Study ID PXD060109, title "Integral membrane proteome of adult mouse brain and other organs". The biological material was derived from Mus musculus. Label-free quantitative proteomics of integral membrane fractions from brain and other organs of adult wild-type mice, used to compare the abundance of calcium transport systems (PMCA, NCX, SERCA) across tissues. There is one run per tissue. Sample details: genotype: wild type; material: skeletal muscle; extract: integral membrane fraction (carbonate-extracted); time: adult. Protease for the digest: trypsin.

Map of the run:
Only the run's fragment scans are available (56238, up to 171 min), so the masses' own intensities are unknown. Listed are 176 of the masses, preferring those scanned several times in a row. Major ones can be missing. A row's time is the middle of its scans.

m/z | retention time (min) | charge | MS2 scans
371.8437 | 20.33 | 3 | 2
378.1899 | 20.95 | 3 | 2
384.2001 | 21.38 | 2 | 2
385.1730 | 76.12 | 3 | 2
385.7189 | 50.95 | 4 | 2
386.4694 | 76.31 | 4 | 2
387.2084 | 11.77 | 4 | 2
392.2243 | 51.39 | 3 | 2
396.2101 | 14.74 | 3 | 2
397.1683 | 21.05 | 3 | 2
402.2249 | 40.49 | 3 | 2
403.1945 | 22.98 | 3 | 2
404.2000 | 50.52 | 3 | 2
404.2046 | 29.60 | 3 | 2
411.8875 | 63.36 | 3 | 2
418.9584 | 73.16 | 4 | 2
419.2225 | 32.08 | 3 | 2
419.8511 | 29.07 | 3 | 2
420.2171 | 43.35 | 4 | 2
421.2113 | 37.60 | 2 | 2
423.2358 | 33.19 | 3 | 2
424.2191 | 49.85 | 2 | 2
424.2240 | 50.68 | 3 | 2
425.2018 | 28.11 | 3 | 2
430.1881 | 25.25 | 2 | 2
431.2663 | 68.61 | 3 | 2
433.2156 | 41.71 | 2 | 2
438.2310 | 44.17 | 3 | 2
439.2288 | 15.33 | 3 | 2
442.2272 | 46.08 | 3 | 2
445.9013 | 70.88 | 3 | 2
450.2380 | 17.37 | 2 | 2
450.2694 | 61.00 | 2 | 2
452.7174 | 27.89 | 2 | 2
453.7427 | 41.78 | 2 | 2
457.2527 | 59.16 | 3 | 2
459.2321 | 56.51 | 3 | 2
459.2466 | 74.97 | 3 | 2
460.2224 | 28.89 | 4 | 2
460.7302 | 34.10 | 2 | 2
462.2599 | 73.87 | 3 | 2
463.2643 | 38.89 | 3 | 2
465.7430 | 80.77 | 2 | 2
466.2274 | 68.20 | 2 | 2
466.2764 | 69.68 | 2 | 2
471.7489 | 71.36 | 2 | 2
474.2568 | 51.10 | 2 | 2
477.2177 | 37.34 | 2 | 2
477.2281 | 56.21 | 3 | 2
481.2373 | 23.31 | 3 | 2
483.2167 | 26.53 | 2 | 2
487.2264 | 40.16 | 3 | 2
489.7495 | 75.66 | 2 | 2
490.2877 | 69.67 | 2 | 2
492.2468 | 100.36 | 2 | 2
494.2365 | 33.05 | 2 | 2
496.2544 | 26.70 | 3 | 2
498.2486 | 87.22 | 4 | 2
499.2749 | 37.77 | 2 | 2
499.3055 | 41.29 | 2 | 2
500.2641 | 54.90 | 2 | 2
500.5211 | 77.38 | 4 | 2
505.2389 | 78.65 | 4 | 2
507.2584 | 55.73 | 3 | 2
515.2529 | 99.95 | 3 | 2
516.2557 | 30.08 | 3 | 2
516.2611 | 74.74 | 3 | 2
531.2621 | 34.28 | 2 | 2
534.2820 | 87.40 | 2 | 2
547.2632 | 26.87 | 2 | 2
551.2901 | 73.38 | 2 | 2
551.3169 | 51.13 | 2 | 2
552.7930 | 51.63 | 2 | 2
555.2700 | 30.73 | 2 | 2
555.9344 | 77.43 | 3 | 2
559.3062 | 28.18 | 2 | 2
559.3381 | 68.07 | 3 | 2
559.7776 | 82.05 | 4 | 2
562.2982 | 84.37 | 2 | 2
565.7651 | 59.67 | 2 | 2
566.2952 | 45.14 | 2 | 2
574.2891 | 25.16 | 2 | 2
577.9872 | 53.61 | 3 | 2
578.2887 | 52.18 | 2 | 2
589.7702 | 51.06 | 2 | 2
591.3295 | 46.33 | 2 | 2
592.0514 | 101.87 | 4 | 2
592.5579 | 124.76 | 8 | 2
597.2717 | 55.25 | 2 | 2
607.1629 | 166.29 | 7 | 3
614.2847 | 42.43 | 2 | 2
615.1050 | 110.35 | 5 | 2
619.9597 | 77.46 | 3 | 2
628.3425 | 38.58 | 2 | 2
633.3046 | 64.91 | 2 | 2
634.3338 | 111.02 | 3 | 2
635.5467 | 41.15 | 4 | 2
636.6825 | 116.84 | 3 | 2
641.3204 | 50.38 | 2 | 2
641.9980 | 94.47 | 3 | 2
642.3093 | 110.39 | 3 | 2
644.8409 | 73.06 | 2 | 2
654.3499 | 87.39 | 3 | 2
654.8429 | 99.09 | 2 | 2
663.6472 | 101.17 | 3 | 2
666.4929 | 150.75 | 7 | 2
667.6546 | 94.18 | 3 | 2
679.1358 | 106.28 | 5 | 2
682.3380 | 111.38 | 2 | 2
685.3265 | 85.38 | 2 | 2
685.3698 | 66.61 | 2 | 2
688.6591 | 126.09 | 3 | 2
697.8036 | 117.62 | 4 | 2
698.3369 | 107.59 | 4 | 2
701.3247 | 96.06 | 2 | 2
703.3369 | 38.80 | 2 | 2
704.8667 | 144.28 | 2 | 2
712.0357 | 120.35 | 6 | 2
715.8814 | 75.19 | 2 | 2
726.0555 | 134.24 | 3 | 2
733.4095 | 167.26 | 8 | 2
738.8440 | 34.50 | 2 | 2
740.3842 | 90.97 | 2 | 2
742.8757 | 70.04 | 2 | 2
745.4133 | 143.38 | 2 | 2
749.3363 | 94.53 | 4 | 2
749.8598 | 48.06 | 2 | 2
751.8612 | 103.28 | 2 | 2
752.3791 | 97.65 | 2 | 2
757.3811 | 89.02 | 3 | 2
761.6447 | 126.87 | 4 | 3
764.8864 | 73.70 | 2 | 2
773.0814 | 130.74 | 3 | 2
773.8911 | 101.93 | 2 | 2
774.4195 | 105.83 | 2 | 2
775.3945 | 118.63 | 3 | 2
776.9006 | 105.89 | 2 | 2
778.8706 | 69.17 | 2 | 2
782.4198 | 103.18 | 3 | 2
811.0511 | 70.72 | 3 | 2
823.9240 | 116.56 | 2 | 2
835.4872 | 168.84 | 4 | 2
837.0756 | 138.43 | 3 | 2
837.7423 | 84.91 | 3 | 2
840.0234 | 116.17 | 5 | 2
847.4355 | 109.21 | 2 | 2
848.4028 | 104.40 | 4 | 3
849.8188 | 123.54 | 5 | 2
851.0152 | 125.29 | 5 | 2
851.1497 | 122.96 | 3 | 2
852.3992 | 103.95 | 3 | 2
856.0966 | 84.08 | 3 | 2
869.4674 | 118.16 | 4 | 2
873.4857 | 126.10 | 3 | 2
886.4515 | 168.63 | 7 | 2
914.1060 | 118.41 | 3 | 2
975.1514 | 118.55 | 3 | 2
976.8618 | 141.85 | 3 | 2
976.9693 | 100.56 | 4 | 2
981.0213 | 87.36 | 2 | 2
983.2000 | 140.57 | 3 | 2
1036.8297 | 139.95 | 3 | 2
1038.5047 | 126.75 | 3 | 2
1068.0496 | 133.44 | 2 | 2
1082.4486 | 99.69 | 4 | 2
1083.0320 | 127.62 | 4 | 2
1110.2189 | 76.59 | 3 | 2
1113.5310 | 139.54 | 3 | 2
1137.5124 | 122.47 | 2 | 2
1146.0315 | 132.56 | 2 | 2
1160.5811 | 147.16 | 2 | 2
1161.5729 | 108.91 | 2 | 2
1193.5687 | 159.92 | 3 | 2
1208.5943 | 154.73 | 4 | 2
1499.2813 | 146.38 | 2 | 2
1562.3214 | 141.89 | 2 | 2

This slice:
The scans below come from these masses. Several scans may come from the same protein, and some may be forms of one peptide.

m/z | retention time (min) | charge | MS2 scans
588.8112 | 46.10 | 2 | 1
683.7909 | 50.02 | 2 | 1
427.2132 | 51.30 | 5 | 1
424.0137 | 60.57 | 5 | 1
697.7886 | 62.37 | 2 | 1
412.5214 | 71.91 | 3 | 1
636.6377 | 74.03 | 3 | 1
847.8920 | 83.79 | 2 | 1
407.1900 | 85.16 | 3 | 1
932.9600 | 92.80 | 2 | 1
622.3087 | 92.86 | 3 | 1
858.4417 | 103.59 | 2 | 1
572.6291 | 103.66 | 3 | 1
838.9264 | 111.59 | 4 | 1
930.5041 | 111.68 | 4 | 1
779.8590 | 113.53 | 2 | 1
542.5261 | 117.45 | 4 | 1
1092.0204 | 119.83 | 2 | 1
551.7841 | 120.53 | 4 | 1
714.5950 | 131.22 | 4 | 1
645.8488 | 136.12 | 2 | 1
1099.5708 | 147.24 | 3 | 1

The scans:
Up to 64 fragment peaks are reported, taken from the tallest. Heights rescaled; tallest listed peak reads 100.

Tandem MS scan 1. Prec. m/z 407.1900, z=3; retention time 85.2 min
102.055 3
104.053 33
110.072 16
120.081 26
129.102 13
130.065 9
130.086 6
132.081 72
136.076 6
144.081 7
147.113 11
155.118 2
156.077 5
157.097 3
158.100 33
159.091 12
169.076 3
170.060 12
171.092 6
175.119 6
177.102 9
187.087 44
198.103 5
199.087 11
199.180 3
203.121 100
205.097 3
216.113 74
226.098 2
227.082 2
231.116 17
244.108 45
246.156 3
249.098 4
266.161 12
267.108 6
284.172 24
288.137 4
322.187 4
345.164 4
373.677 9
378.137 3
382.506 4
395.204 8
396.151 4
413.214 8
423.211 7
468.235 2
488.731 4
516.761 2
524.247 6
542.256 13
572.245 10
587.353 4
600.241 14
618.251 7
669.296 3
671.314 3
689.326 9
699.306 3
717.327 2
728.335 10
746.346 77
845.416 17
Possible sequences:
1. GWMVGFEEHK (high)
Protein: Dysferlin (Dysf, Q9ESD7)
Assignments:
203.121 → int MV-CO
746.346 → y6
216.113 → a2
244.108 → b2
104.053 → imm M
120.081 → imm F
284.172 → y2
845.416 → y7
231.116 → int MV
110.072 → imm H
129.102 → y1-H2O
542.256 → y4
266.161 → y2-H2O
159.091 → imm W
147.113 → y1
728.335 → y6-H2O
177.102 → int GF-CO
689.326 → y5
373.677 → y6(2+)
413.214 → y3
395.204 → y3-H2O
423.211 → y7(2+)
524.247 → y4-H2O
130.086 → y1-NH3
267.108 → int EH
198.103 → y3-H2O(2+)
488.731 → y8(2+)
288.137 → int MVG
396.151 → int EEH
249.098 → int EH-H2O
345.164 → y5(2+)
205.097 → int GF
671.314 → y5-H2O
102.055 → imm E
157.097 → int VG
226.098 → b2-H2O

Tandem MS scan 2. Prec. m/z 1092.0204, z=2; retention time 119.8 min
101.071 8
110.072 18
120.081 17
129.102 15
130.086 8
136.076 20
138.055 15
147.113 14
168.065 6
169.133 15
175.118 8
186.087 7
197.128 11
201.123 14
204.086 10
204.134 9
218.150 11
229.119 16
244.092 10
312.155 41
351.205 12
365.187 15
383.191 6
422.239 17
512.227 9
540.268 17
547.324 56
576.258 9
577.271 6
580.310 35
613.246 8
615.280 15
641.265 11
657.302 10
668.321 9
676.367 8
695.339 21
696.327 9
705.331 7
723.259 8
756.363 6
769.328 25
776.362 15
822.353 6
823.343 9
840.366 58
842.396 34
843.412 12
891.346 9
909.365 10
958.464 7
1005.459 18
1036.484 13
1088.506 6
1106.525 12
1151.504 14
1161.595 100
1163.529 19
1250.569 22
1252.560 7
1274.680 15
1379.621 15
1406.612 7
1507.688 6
Possible sequences:
1. SVSDQDNYIPC[Propionamide]TLEPVFGK (very low)
Protein: Dysferlin (Dysf, Q9ESD7), if the peptide is right
Assignments:
1161.595 → y10
547.324 → y5
136.076 → imm Y
120.081 → imm F
1274.680 → y11
615.280 → int PC[Propionamide]TLE
129.102 → y1-H2O
147.113 → y1
351.205 → y3
909.365 → b8
891.346 → b8-H2O
204.134 → y2
130.086 → y1-NH3
676.367 → y6
101.071 → imm Q
1507.688 → b13

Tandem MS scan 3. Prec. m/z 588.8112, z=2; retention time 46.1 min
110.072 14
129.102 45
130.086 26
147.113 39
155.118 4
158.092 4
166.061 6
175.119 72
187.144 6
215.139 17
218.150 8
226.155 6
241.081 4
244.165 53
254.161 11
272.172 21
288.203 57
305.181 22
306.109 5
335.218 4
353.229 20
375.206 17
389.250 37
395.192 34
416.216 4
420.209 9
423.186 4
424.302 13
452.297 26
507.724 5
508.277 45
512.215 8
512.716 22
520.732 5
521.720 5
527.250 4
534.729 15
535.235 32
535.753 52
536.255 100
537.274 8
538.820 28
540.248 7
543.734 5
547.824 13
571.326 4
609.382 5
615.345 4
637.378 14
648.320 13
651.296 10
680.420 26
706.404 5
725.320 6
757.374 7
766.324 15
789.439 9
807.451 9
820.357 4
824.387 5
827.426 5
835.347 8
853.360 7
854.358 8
Possible sequences:
1. RPVVGQC[Trioxidation]TIR (fairly high)
Protein: Dysferlin (Dysf, Q9ESD7)
Assignments:
175.119 → y1
288.203 → y2
389.250 → y3
452.297 → b4
353.229 → b3
637.378 → b6
424.302 → a4
254.161 → b2
540.248 → y4
725.320 → y6
824.387 → y7
609.382 → a6
335.218 → b3-H2O
158.092 → y1-NH3

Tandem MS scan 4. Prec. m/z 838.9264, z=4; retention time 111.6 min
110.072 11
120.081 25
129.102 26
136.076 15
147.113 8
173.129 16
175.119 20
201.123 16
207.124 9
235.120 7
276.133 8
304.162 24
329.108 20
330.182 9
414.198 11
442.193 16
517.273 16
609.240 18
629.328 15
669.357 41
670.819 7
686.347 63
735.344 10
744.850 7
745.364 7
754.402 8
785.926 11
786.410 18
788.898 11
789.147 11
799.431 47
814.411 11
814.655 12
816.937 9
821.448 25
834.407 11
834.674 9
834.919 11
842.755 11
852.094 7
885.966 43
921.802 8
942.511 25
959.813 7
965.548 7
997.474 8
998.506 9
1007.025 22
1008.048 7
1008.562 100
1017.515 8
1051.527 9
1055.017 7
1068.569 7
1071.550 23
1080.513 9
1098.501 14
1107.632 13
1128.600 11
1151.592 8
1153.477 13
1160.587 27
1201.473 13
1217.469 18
Possible sequences:
1. VTFQDKDYTIEEIEAGRLPNPHLGPVEER (high)
Protein: Dysferlin (Dysf, Q9ESD7)
Assignments:
686.347 → y6
799.431 → y7
885.966 → y16(2+)
1160.587 → b20(2+)
821.448 → y15(2+)
120.081 → imm F
942.511 → y17(2+)
304.162 → y2
1071.550 → y19(2+)
1007.025 → y18(2+)
175.119 → y1
201.123 → b2
517.273 → y9(2+)
173.129 → a2
629.328 → y5
136.076 → imm Y
1098.501 → b9
834.407 → b7
785.926 → y14(2+)
788.898 → y27(4+)
789.147 → y27(4+) 13C
110.072 → imm H
834.919 → precursor-NH3(4+) 13C
735.344 → b12(2+)
1051.527 → y27(3+)
834.674 → precursor-NH3(4+)
1080.513 → b9-H2O
998.506 → b17(2+)
207.124 → int PH-CO
330.182 → b3-H2O
276.133 → int FQ
997.474 → b8
1151.592 → b20-H2O(2+)
852.094 → b22(3+)
1055.017 → b18(2+)
670.819 → b11(2+)
959.813 → y25(3+)
235.120 → int PH

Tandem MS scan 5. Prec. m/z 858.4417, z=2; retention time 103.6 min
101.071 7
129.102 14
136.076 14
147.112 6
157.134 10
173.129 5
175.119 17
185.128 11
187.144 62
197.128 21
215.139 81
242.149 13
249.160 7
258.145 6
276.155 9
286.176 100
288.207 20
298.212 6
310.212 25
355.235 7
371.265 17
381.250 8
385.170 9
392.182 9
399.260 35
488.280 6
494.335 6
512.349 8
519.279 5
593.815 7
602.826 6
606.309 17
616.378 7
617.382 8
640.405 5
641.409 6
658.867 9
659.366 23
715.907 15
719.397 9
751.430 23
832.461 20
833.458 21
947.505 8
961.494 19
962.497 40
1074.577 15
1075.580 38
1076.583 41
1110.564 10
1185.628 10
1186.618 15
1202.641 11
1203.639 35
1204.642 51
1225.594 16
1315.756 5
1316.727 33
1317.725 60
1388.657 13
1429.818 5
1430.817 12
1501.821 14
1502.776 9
Possible sequences:
1. ITLYDYDLLSKDEK (high)
Protein: Dysferlin (Dysf, Q9ESD7)
Assignments:
215.139 → b2
187.144 → a2
310.212 → b3-H2O
197.128 → b2-H2O
606.309 → b5
1225.594 → y10
136.076 → imm Y
129.102 → y1-H2O
1388.657 → y11
1110.564 → b9
719.397 → y6
392.182 → int LYD
276.155 → y2
947.505 → y8
147.112 → y1
258.145 → y2-H2O
519.279 → y4
Probable co-eluting peptide: TLAILQIESEKAELR (2+), giving y1 175.119, b3 286.176, b4 399.260, y4 488.280, y5 616.378, b6 640.405, y8 961.494, y9 1074.577, y10 1202.641

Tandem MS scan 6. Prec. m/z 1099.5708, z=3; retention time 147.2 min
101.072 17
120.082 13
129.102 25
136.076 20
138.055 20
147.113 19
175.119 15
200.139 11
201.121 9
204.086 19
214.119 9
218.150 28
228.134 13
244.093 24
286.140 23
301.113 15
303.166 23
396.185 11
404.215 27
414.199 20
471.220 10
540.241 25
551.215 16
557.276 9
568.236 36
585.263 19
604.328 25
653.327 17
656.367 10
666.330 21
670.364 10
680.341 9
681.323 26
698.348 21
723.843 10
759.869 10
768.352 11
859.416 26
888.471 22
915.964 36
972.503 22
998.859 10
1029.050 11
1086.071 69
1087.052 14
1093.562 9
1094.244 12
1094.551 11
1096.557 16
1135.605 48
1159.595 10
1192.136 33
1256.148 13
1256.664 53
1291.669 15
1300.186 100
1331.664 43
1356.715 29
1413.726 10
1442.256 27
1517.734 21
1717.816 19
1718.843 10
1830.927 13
Possible sequences:
1. LGDQGNLSELVNLILTVADGDRDGQVSLGEAK (high)
Protein: Divergent protein kinase domain 1A (Dipk1a, Q9D6I7)
Assignments:
1300.186 → y25(2+)
1086.071 → y21(2+)
1256.664 → y24(2+)
1135.605 → y22(2+)
1331.664 → y13
568.236 → b6-NH3
915.964 → y18(2+)
1192.136 → y23(2+)
1356.715 → y26(2+)
218.150 → y2
404.215 → y4
1442.256 → y28(2+)
859.416 → y17(2+)
681.323 → b7-NH3
604.328 → y6
129.102 → y1-H2O
244.093 → int DQ
286.140 → b3
972.503 → y19(2+)
888.471 → y9
698.348 → b7
666.330 → y13(2+)
1517.734 → y15
414.199 → b4
585.263 → b6
1717.816 → y17
147.113 → y1
101.072 → imm Q
1291.669 → y25-NH3(2+)
301.113 → int GDQ
228.134 → int NL
1830.927 → y18
1029.050 → y20(2+)
200.139 → y2-H2O
768.352 → b8-NH3
396.185 → b4-H2O
1159.595 → y11
471.220 → b5
723.843 → y14(2+)
1413.726 → y27(2+)
1093.562 → precursor-H2O(3+)
680.341 → b7-H2O
201.121 → y2-NH3
214.119 → int VN

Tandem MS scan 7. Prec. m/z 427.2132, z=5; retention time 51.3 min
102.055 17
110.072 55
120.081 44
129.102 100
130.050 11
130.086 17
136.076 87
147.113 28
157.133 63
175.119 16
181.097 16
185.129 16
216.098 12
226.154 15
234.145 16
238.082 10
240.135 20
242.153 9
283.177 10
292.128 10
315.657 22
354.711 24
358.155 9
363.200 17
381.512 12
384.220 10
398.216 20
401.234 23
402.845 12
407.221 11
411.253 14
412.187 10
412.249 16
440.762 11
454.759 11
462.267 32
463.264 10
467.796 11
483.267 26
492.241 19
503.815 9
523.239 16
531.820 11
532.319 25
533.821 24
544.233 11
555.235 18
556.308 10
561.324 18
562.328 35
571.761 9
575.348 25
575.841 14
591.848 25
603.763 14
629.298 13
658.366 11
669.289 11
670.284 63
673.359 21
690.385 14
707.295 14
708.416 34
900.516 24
Possible sequences:
1. EKPAIHHIPGFEM[Oxidation]HETSR (fairly high)
Protein: Dysferlin (Dysf, Q9ESD7)
Assignments:
110.072 → imm H
120.081 → imm F
398.216 → b7-H2O(2+)
240.135 → b2-H2O
492.241 → y4
555.235 → y9(2+)
102.055 → a1
363.200 → y3
175.119 → y1
523.239 → y9-CH4SO(2+)
603.763 → y10(2+)
629.298 → y5
402.845 → y10(3+)
658.366 → b6-H2O
454.759 → b8-H2O(2+)
407.221 → b7(2+)
571.761 → y10-CH4SO(2+)

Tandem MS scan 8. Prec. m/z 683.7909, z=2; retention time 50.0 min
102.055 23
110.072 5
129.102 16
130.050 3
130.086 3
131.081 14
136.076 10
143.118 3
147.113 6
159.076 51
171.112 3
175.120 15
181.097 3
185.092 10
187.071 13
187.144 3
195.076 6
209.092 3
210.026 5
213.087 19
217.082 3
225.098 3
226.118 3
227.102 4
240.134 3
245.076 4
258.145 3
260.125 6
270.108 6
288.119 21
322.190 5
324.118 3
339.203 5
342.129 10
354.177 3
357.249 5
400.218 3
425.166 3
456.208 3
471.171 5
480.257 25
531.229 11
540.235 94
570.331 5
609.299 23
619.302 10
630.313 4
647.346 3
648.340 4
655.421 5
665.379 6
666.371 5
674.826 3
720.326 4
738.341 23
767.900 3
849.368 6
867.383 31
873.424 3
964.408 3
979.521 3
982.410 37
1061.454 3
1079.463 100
Possible sequences:
1. TGEPDEEEGTFR (high)
Protein: Phospholemman (Fxyd1, Q9Z239)
Assignments:
1079.463 → y9
540.235 → y9(2+)
159.076 → b2
982.410 → y8
867.383 → y7
480.257 → y4
102.055 → imm E
609.299 → y5
738.341 → y6
288.119 → b3
213.087 → int PD
175.120 → y1
131.081 → a2
187.071 → int GE
531.229 → y9-H2O(2+)
342.129 → int EPD
185.092 → int PD-CO
849.368 → y7-H2O
260.125 → a3
270.108 → b3-H2O
471.171 → int EPDE
322.190 → y2
245.076 → int DE
227.102 → int EP
720.326 → y6-H2O
209.092 → int EP-H2O
964.408 → y8-H2O
1061.454 → y9-H2O
324.118 → int EPD-H2O
217.082 → int DE-CO

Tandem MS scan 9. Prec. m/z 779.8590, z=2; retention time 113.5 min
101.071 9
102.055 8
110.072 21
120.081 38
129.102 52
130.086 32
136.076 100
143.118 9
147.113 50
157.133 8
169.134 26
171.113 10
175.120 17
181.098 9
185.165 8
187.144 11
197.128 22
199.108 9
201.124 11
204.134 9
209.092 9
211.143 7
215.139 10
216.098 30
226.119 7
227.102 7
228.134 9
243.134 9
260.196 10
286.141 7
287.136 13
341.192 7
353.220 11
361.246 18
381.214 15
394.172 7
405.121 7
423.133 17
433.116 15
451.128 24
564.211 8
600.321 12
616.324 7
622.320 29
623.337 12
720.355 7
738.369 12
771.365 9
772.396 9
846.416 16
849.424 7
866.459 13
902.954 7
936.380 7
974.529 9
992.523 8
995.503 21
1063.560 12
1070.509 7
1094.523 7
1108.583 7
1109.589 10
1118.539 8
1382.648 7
Possible sequences:
1. C[Pyro-carbamidomethyl]GSYLEKDFDTLK (medium)
Protein: Dysferlin (Dysf, Q9ESD7), if the peptide is right
Assignments:
136.076 → imm Y
129.102 → y1-H2O
147.113 → y1
120.081 → imm F
130.086 → y1-NH3
451.128 → b4
197.128 → int TL-H2O
995.503 → y8
361.246 → y3
423.133 → a4
433.116 → b4-H2O
866.459 → y7
738.369 → y6
623.337 → y5
187.144 → int TL-CO
260.196 → y2
215.139 → int TL
1109.589 → y9 13C
243.134 → int LE
564.211 → b5
102.055 → imm E
936.380 → b8
1108.583 → y9
720.355 → y6-H2O
849.424 → y7-NH3

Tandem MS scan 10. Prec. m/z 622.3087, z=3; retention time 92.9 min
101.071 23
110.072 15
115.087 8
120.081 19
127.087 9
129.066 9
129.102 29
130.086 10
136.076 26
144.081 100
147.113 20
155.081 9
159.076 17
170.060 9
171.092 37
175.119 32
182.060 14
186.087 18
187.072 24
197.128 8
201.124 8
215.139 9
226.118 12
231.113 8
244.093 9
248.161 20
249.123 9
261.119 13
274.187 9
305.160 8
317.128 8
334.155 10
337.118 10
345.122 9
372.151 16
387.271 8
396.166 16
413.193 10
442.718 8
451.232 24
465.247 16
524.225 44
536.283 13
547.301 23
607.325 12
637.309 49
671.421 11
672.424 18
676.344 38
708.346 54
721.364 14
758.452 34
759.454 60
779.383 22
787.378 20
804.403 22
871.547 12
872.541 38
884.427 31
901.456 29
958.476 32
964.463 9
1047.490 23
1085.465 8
Possible sequences:
1. [Gln->pyro-Glu]-QFHQLAAQGPQEC[Carbamidomethyl]LVR (high)
Protein: Dysferlin (Dysf, Q9ESD7)
Assignments:
708.346 → b6
637.309 → b5
524.225 → b4
676.344 → y5
958.476 → y8
175.119 → y1
884.427 → y7-NH3
901.456 → y7
451.232 → y7(2+)
547.301 → y4
101.071 → imm Q
804.403 → y6
779.383 → b7
787.378 → y6-NH3
120.081 → imm F
396.166 → b3
110.072 → imm H
413.193 → int FHQ
274.187 → y2
964.463 → b9
442.718 → y7-NH3(2+)
231.113 → a2
387.271 → y3
Probable co-eluting peptide: DAGQISGLNVLR (2+), giving b2 187.072, b3 244.093, b4 372.151, y6 671.421, y7 758.452

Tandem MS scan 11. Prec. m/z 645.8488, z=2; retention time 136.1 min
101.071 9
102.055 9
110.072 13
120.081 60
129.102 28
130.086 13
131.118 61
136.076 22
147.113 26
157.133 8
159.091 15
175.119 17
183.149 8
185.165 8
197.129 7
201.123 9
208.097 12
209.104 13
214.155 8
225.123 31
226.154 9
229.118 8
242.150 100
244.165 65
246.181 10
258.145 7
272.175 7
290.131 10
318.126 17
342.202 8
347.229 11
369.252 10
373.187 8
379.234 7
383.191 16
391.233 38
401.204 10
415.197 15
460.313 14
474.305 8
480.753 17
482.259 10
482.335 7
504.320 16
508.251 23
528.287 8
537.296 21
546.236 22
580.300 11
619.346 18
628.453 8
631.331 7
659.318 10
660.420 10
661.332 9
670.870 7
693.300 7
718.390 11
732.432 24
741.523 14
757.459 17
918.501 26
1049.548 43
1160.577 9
Possible sequences:
1. LQMWIDIFPK (high)
Protein: Dysferlin (Dysf, Q9ESD7)
Assignments:
242.150 → b2
244.165 → y2
120.081 → imm F
1049.548 → y8
391.233 → y3
225.123 → b2-NH3
129.102 → y1-H2O
918.501 → y7
147.113 → y1
732.432 → y6
546.236 → int MWID
619.346 → y5
318.126 → int MW
504.320 → y4
159.091 → imm W
415.197 → int WID
130.086 → y1-NH3
580.300 → y9-H2O(2+)
290.131 → int MW-CO
101.071 → imm Q
226.154 → y2-H2O
201.123 → int ID-CO
1160.577 → y9-NH3
373.187 → b3
214.155 → a2
229.118 → int ID
342.202 → int IDI

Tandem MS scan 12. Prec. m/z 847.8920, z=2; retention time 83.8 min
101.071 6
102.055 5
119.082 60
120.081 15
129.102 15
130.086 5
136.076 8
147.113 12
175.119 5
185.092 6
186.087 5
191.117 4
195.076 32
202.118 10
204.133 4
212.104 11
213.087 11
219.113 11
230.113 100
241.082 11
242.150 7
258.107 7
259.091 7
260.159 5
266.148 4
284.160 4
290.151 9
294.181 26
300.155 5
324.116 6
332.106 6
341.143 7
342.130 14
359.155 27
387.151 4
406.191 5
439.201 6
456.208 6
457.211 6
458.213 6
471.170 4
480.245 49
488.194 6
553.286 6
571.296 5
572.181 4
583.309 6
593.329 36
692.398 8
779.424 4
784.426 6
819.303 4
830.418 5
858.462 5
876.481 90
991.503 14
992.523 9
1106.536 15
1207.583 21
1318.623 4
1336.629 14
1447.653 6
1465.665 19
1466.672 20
Possible sequences:
1. TQEETDDPSVIGEFK (high)
Protein: Dysferlin (Dysf, Q9ESD7)
Assignments:
230.113 → b2
876.481 → y8
480.245 → y4
593.329 → y5
359.155 → b3
294.181 → y2
1207.583 → y11
1466.672 → y13 13C
1465.665 → y13
120.081 → imm F
1106.536 → y10
129.102 → y1-H2O
342.130 → b3-NH3
991.503 → y9
1336.629 → y12
147.113 → y1
241.082 → int EE-H2O
212.104 → b2-H2O
213.087 → b2-NH3
202.118 → a2
692.398 → y6
259.091 → int EE
258.107 → int QE
341.143 → b3-H2O
1447.653 → y13-H2O
488.194 → b4
101.071 → imm Q
332.106 → int TDD
185.092 → int PS
583.309 → int PSVIGE
102.055 → imm E
858.462 → y8-H2O
130.086 → y1-NH3
300.155 → int IGE
471.170 → b4-NH3
387.151 → int QEE
779.424 → y7
284.160 → int PSV
1318.623 → y12-H2O
819.303 → b7
266.148 → int PSV-H2O

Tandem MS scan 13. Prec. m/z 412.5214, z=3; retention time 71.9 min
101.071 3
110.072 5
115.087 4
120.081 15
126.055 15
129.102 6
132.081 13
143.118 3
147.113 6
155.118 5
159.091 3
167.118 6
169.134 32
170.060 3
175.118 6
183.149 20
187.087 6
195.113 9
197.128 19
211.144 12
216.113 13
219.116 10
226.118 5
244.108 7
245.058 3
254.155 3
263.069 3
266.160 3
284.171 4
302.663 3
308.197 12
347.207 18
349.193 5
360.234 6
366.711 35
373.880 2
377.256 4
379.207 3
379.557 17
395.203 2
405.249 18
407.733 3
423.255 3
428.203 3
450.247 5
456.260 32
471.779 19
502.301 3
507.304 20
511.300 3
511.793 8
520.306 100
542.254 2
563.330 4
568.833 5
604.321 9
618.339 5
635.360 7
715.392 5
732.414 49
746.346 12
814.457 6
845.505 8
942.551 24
Compared with scan 1, the neutral mass is about 15.99 Da heavier. The peaks in common include scan 1's b2, y1, y2, y4 and y6.
Possible sequences:
1. GWM[Oxidation]VGFEEHK (fairly high)
Protein: Dysferlin (Dysf, Q9ESD7)
Assignments:
120.081 → imm F
216.113 → a2
746.346 → y6
244.108 → b2
147.113 → y1
129.102 → y1-H2O
110.072 → imm H
284.171 → y2
159.091 → imm W
266.160 → y2-H2O
542.254 → y4
395.203 → y3-H2O
Probable co-eluting peptide: VPPPLPQFGRK (3+), giving b2 197.128, y3 360.234, y4 507.304, y5 635.360, y6 732.414, y8 942.551

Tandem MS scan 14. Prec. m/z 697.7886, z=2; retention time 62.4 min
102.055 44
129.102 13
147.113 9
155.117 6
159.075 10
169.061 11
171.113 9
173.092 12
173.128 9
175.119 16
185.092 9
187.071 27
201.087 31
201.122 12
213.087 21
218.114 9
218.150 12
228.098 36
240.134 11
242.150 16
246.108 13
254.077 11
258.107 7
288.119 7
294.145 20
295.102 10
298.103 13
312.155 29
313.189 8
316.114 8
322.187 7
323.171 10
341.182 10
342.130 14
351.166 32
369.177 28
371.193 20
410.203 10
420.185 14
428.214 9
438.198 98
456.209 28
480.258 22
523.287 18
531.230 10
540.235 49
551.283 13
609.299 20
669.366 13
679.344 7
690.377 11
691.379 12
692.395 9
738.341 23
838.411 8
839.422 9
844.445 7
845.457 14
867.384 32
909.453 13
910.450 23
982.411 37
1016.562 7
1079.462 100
Possible sequences:
1. [Formyl]-TGEPDEEEGTFR (low)
2. T[Formyl]GEPDEEEGTFR (very low)
The site of the modification is ambiguous.
Protein: Phospholemman (Fxyd1, Q9Z239), if the peptide is right
Assignments, taking the likeliest candidate:
1079.462 → y9
540.235 → y9(2+)
102.055 → a1
982.411 → y8
867.384 → y7
187.071 → b2
738.341 → y6
480.258 → y4
609.299 → y5
175.119 → y1
342.130 → int EPD
298.103 → b3-H2O
169.061 → b2-H2O
531.230 → y9-H2O(2+)
159.075 → a2
316.114 → b3
322.187 → y2
288.119 → a3

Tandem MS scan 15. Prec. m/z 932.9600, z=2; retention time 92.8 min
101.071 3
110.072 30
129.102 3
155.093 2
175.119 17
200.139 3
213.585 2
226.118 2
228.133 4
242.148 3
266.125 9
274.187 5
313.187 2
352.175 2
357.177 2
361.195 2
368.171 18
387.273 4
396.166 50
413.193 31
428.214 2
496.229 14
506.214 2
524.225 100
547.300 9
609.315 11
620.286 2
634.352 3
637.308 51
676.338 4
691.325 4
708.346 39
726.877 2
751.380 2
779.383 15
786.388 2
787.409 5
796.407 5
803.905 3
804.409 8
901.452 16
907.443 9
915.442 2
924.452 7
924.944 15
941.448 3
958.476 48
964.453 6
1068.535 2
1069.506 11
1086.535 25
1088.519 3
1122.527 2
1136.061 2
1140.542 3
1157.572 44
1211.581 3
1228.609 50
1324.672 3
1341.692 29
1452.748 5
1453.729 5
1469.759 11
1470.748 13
Same neutral mass as scan 10, in a different charge state and at about the same time. Shared peaks include scan 10's y1, y2, y3, y4, y5, y6, y7 and y8.
Possible sequences:
1. [Gln->pyro-Glu]-QFHQLAAQGPQEC[Carbamidomethyl]LVR (high)
Protein: Dysferlin (Dysf, Q9ESD7)
Assignments:
524.225 → b4
637.308 → b5
1228.609 → y11
396.166 → b3
958.476 → y8
1157.572 → y10
708.346 → b6
413.193 → int FHQ
110.072 → imm H
1341.692 → y12
1086.535 → y9
368.171 → a3
175.119 → y1
901.452 → y7
779.383 → b7
496.229 → a4
1469.759 → y13
609.315 → a5
1069.506 → y9-NH3
547.300 → y4
907.443 → b8
266.125 → int HQ
804.409 → y6
924.452 → precursor-NH3(2+)
274.187 → y2
691.325 → b6-NH3
676.338 → y5
387.273 → y3
803.905 → y14(2+)
1324.672 → y12-NH3
941.448 → y8-NH3
1211.581 → y11-NH3
101.071 → imm Q
242.148 → int QL
1140.542 → y10-NH3
620.286 → b5-NH3
506.214 → b4-H2O
786.388 → y6-H2O
313.187 → int QLA
226.118 → int PQ

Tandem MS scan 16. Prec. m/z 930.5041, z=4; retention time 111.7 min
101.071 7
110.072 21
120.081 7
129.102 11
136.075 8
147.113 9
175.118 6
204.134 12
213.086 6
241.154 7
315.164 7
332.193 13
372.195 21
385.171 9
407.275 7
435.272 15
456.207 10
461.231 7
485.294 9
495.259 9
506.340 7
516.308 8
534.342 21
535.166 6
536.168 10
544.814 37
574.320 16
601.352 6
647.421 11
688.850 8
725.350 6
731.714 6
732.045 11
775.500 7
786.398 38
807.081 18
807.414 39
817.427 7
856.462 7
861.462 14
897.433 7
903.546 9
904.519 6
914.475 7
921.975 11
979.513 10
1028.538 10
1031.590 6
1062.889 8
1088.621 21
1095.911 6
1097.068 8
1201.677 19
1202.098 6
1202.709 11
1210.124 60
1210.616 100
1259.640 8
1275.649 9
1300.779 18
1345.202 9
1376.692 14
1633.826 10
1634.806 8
Possible sequences:
1. LALHVLQQQGLVPEHVESRPLYSPLQPDIEQGK (high)
Protein: Dysferlin (Dysf, Q9ESD7)
Assignments:
1210.616 → y21(2+) 13C
1210.124 → y21(2+)
807.414 → y21(3+) 13C
786.398 → y7
544.814 → b10(2+)
110.072 → imm H
534.342 → b5
1088.621 → b10
1300.779 → b12
807.081 → y21(3+)
574.320 → y5
435.272 → b4
332.193 → y3
204.134 → y2
647.421 → b6
732.045 → y19(3+) 13C
129.102 → y1-H2O
1028.538 → y18(2+)
147.113 → y1
903.546 → b8
1097.068 → y19(2+)
1259.640 → y22(2+)
136.075 → imm Y
516.308 → b9(2+)
101.071 → imm Q
315.164 → y3-NH3
461.231 → y4
897.433 → y8-NH3
407.275 → a4
1031.590 → b9
601.352 → b11(2+)
731.714 → y19(3+)
213.086 → int PD

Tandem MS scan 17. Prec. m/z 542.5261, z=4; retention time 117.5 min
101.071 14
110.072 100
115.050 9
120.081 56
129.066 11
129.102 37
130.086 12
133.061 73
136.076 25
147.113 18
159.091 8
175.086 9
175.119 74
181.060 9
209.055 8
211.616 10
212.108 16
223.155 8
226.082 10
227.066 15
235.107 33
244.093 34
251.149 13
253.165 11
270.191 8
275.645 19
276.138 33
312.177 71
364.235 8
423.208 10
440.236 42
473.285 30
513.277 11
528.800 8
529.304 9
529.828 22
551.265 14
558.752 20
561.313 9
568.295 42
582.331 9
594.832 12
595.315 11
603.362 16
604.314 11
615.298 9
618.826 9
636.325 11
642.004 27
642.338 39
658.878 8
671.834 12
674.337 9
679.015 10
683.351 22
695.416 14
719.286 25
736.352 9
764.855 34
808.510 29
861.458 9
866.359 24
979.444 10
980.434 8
Possible sequences:
1. DQLRPSQLLHLFC[Trioxidation]QQHR (fairly high)
Protein: Dysferlin (Dysf, Q9ESD7)
Assignments:
110.072 → imm H
175.119 → y1
312.177 → y2
120.081 → imm F
568.295 → y4
440.236 → y3
642.338 → y15(3+) 13C
244.093 → b2
276.138 → y4-NH3(2+)
642.004 → y15(3+)
719.286 → y5
866.359 → y6
558.752 → y8(2+)
212.108 → y3-NH3(2+)
227.066 → b2-NH3
551.265 → y4-NH3
101.071 → imm Q
251.149 → int LH
671.834 → y10(2+)
594.832 → b10(2+)
513.277 → b4
604.314 → y14(3+)
423.208 → y3-NH3
979.444 → y7
226.082 → b2-H2O
615.298 → y9(2+)
223.155 → int LH-CO
270.191 → int LR
364.235 → int LLH

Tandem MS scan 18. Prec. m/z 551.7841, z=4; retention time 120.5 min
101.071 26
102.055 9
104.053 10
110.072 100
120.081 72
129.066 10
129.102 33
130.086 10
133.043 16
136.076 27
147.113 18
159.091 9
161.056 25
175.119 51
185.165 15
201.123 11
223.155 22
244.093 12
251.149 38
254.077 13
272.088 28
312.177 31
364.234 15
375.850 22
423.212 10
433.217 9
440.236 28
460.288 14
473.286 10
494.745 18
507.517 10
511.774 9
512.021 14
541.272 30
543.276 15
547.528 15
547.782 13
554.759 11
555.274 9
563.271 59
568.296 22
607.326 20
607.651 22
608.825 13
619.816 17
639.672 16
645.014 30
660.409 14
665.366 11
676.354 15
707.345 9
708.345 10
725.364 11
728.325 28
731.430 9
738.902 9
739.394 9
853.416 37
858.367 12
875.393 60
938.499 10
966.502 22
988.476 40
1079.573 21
Against scan 17, this peptide measures about 37.03 Da heavier. Shared peaks include that scan's y1, y2, y3 and y4.
Possible sequences:
1. [Formyl]-DQLRPSQLLHLFC[Carbamidomethyl]QQHR (medium)
Protein: Dysferlin (Dysf, Q9ESD7), if the peptide is right
Assignments:
110.072 → imm H
120.081 → imm F
875.393 → y6
563.271 → y8(2+)
175.119 → y1
988.476 → y7
251.149 → int LH
853.416 → b7
312.177 → y2
645.014 → y15(3+)
541.272 → b4
272.088 → b2
440.236 → y3
728.325 → y5
101.071 → imm Q
223.155 → int LH-CO
375.850 → y8(3+)
966.502 → b8
568.296 → y4
607.326 → y14(3+)
494.745 → y7(2+)
619.816 → y9(2+)
133.043 → imm C(cam)
676.354 → y10(2+)
364.234 → int LLH
547.528 → precursor-NH3(4+)
547.782 → precursor-NH3(4+) 13C
608.825 → b10(2+)
254.077 → b2-H2O
244.093 → a2
858.367 → y6-NH3
554.759 → y8-NH3(2+)
665.366 → b11(2+)
938.499 → a8
423.212 → y3-NH3
738.902 → b12(2+)
707.345 → b6-H2O

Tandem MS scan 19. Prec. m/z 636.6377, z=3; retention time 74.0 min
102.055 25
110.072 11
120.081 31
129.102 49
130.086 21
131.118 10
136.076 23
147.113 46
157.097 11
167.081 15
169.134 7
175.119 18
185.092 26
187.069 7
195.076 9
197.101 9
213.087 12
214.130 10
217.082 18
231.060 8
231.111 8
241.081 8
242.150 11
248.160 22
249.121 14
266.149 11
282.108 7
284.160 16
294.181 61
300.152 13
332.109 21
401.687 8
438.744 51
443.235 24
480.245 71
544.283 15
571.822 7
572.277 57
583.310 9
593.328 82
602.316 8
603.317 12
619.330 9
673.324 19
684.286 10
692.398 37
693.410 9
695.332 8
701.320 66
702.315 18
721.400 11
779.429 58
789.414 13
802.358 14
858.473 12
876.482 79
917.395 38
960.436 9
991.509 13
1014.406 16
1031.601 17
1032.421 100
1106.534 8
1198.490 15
Relative to scan 12, the neutral mass is about 213.12 Da heavier. Recurring here: that scan's y2, y4, y5, y6, y7, y8, y9 and y10. Moved by the same mass: scan 12's b2 to 443.235 (b4 here), b3 to 572.277 (b5 here), b4 to 701.320 (b6 here), b7 to 1032.421 (b9 here).
Possible sequences:
1. GRTQEETDDPSVIGEFK (high)
Protein: Dysferlin (Dysf, Q9ESD7)
Assignments:
1032.421 → b9
593.328 → y5
876.482 → y8
480.245 → y4
701.320 → b6
294.181 → y2
779.429 → y7
572.277 → b5
438.744 → y8(2+)
129.102 → y1-H2O
147.113 → y1
917.395 → b8
692.398 → y6
120.081 → imm F
185.092 → int PS
102.055 → imm E
443.235 → b4
332.109 → int TDD
130.086 → y1-NH3
673.324 → a6
217.082 → int TD
284.160 → int PSV
1014.406 → b9-H2O
167.081 → int PS-H2O
544.283 → a5
1198.490 → b11-H2O
991.509 → y9
300.152 → int IGE
858.473 → y8-H2O
213.087 → int DP
157.097 → int PS-CO
266.149 → int PSV-H2O
214.130 → b2
197.101 → b2-NH3
583.310 → int PSVIGE
231.060 → int DD
1106.534 → y10
401.687 → b7(2+)
187.069 → int GE

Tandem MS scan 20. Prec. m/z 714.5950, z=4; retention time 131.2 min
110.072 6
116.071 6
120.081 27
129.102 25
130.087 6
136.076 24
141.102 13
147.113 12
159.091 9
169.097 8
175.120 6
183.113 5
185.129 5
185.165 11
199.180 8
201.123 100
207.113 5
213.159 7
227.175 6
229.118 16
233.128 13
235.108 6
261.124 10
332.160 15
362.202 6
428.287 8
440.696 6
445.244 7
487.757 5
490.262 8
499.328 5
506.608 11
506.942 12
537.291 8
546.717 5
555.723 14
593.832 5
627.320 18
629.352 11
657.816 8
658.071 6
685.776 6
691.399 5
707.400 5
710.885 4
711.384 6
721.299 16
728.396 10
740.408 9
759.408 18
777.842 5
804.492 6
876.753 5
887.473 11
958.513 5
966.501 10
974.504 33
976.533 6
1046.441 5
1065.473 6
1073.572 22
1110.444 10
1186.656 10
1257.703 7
Possible sequences:
1. DLPAM[Oxidation]DKDSFSDPYAIVSFLHQSQK (high)
Protein: Dysferlin (Dysf, Q9ESD7)
Assignments:
201.123 → a2
974.504 → y8
120.081 → imm F
129.102 → y1-H2O
136.076 → imm Y
1073.572 → y9
759.408 → y13(2+)
627.320 → y5
229.118 → b2
332.160 → int PYA
141.102 → int PA-CO
233.128 → int PY-CO
506.942 → y13(3+) 13C
147.113 → y1
185.165 → int IV-CO
629.352 → y11(2+)
506.608 → y13(3+)
887.473 → y7
261.124 → int PY
1186.656 → y10
740.408 → y6
169.097 → int PA
537.291 → y9(2+)
490.262 → y4
213.159 → int IV
445.244 → int PYAI
1257.703 → y11
110.072 → imm H
362.202 → y3
130.087 → y1-NH3
711.384 → y12(2+) 13C
235.108 → int SF
593.832 → y10(2+)
185.129 → int AI
487.757 → y8(2+)
207.113 → int SF-CO
710.885 → y12(2+)

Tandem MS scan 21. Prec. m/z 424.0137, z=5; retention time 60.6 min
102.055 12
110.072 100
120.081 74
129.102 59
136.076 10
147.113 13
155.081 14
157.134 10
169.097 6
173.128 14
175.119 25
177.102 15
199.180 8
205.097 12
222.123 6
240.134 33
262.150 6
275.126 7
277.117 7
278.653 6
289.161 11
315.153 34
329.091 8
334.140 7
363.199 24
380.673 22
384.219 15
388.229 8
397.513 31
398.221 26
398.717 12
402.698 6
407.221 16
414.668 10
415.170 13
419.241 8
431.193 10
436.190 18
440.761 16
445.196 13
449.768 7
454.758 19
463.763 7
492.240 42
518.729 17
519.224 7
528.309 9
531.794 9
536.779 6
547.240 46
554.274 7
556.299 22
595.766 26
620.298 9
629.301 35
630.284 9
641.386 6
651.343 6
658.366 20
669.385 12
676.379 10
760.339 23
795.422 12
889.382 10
Compared with scan 7, the neutral mass is about 16.00 Da lighter. Recurring here: that scan's b7(2+), y1, y3, y4 and y5. Moved by the same mass, divided by the ion's charge: scan 7's y9(2+) to 547.240, y10(2+) to 595.766, y10(3+) to 397.513.
Possible sequences:
1. EKPAIHHIPGFEMHETSR (high)
Protein: Dysferlin (Dysf, Q9ESD7)
Assignments:
110.072 → imm H
120.081 → imm F
547.240 → y9(2+)
492.240 → y4
629.301 → y5
315.153 → y5(2+)
240.134 → b2-H2O
397.513 → y10(3+)
398.221 → b7-H2O(2+)
595.766 → y10(2+)
175.119 → y1
363.199 → y3
760.339 → y6
556.299 → int PAIHH
380.673 → y6(2+)
658.366 → b6-H2O
454.758 → b8-H2O(2+)
436.190 → y7-H2O(2+)
518.729 → y8(2+)
407.221 → b7(2+)
177.102 → int GF-CO
155.081 → int PG
445.196 → y7(2+)
102.055 → a1
205.097 → int GF
795.422 → b7-H2O
669.385 → int PAIHHI
889.382 → y7
431.193 → int PGFE
676.379 → b6
531.794 → b10-H2O(2+)
419.241 → int PAIH
463.763 → b8(2+)
277.117 → int FE
275.126 → int HH
334.140 → int GFE
262.150 → y2
169.097 → b3-H2O(2+)

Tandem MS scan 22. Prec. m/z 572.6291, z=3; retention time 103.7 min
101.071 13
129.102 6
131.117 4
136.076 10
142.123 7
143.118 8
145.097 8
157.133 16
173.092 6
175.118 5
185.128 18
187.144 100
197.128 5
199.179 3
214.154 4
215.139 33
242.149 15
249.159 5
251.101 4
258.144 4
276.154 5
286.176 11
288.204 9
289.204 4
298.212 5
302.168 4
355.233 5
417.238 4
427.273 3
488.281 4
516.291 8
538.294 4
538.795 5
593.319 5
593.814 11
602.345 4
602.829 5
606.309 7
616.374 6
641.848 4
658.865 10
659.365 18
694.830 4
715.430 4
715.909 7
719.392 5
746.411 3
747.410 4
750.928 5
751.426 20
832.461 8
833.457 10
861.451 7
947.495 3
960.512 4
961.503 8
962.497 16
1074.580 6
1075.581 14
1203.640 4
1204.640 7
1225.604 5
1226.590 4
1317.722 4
Same neutral mass as scan 5, at another charge and at about the same time. Recurring here: that scan's b2, b5, y2, y6, y8 and y10.
Possible sequences:
1. ITLYDYDLLSKDEK (high)
Protein: Dysferlin (Dysf, Q9ESD7)
Assignments:
187.144 → a2
215.139 → b2
136.076 → imm Y
832.461 → y7
606.309 → b5
129.102 → y1-H2O
719.392 → y6
197.128 → b2-H2O
276.154 → y2
1225.604 → y10
258.144 → y2-H2O
694.830 → y11(2+)
947.495 → y8
Probable co-eluting peptide: TLAILQIESEKAELR (3+), giving y1 175.118, b3 286.176, y2 288.204, y4 488.281, y5 616.374, y9 1074.580

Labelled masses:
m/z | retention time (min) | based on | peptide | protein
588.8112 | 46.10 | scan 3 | RPVVGQC[Trioxidation]TIR | Dysf
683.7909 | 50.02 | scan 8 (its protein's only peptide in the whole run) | TGEPDEEEGTFR | Fxyd1 (rests on one peptide)
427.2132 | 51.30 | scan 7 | EKPAIHHIPGFEM[Oxidation]HETSR | Dysf
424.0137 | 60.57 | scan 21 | EKPAIHHIPGFEMHETSR | Dysf
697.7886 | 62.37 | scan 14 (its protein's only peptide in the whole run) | [Formyl]-TGEPDEEEGTFR (only a guess) | Fxyd1, if the peptide is right (rests on one peptide)
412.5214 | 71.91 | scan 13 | GWM[Oxidation]VGFEEHK | Dysf
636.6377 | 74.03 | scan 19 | GRTQEETDDPSVIGEFK | Dysf
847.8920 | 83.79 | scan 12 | TQEETDDPSVIGEFK | Dysf
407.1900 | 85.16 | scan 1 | GWMVGFEEHK | Dysf
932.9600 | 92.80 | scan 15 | [Gln->pyro-Glu]-QFHQLAAQGPQEC[Carbamidomethyl]LVR | Dysf
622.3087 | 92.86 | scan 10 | [Gln->pyro-Glu]-QFHQLAAQGPQEC[Carbamidomethyl]LVR | Dysf
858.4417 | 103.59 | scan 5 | ITLYDYDLLSKDEK | Dysf
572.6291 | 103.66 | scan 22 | ITLYDYDLLSKDEK | Dysf
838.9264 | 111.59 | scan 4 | VTFQDKDYTIEEIEAGRLPNPHLGPVEER | Dysf
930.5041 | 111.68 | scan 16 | LALHVLQQQGLVPEHVESRPLYSPLQPDIEQGK | Dysf
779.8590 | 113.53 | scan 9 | C[Pyro-carbamidomethyl]GSYLEKDFDTLK (uncertain) | Dysf, if the peptide is right
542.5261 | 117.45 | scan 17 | DQLRPSQLLHLFC[Trioxidation]QQHR | Dysf
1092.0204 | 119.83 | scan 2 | SVSDQDNYIPC[Propionamide]TLEPVFGK (only a guess) | Dysf, if the peptide is right
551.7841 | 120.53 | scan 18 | [Formyl]-DQLRPSQLLHLFC[Carbamidomethyl]QQHR (uncertain) | Dysf, if the peptide is right
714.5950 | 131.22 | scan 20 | DLPAM[Oxidation]DKDSFSDPYAIVSFLHQSQK | Dysf
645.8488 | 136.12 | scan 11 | LQMWIDIFPK | Dysf
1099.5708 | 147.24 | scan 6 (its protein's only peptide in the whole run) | LGDQGNLSELVNLILTVADGDRDGQVSLGEAK | Dipk1a (rests on one peptide)

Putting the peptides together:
- Scans 1, 3, 4, 5, 7, 10, 11, 12, 13, 15, 16, 17, 19, 20, 21 and 22: 12 peptides of Dysferlin (Dysf, Q9ESD7). These scans cover residues 1173-1197, 1290-1307, 1424-1433, 1540-1556, 1576-1591, 1655-1668, 1704-1720, 1731-1802 and 1852-1861 of its 2090 residues. Scans 2, 9 and 18 may belong here too.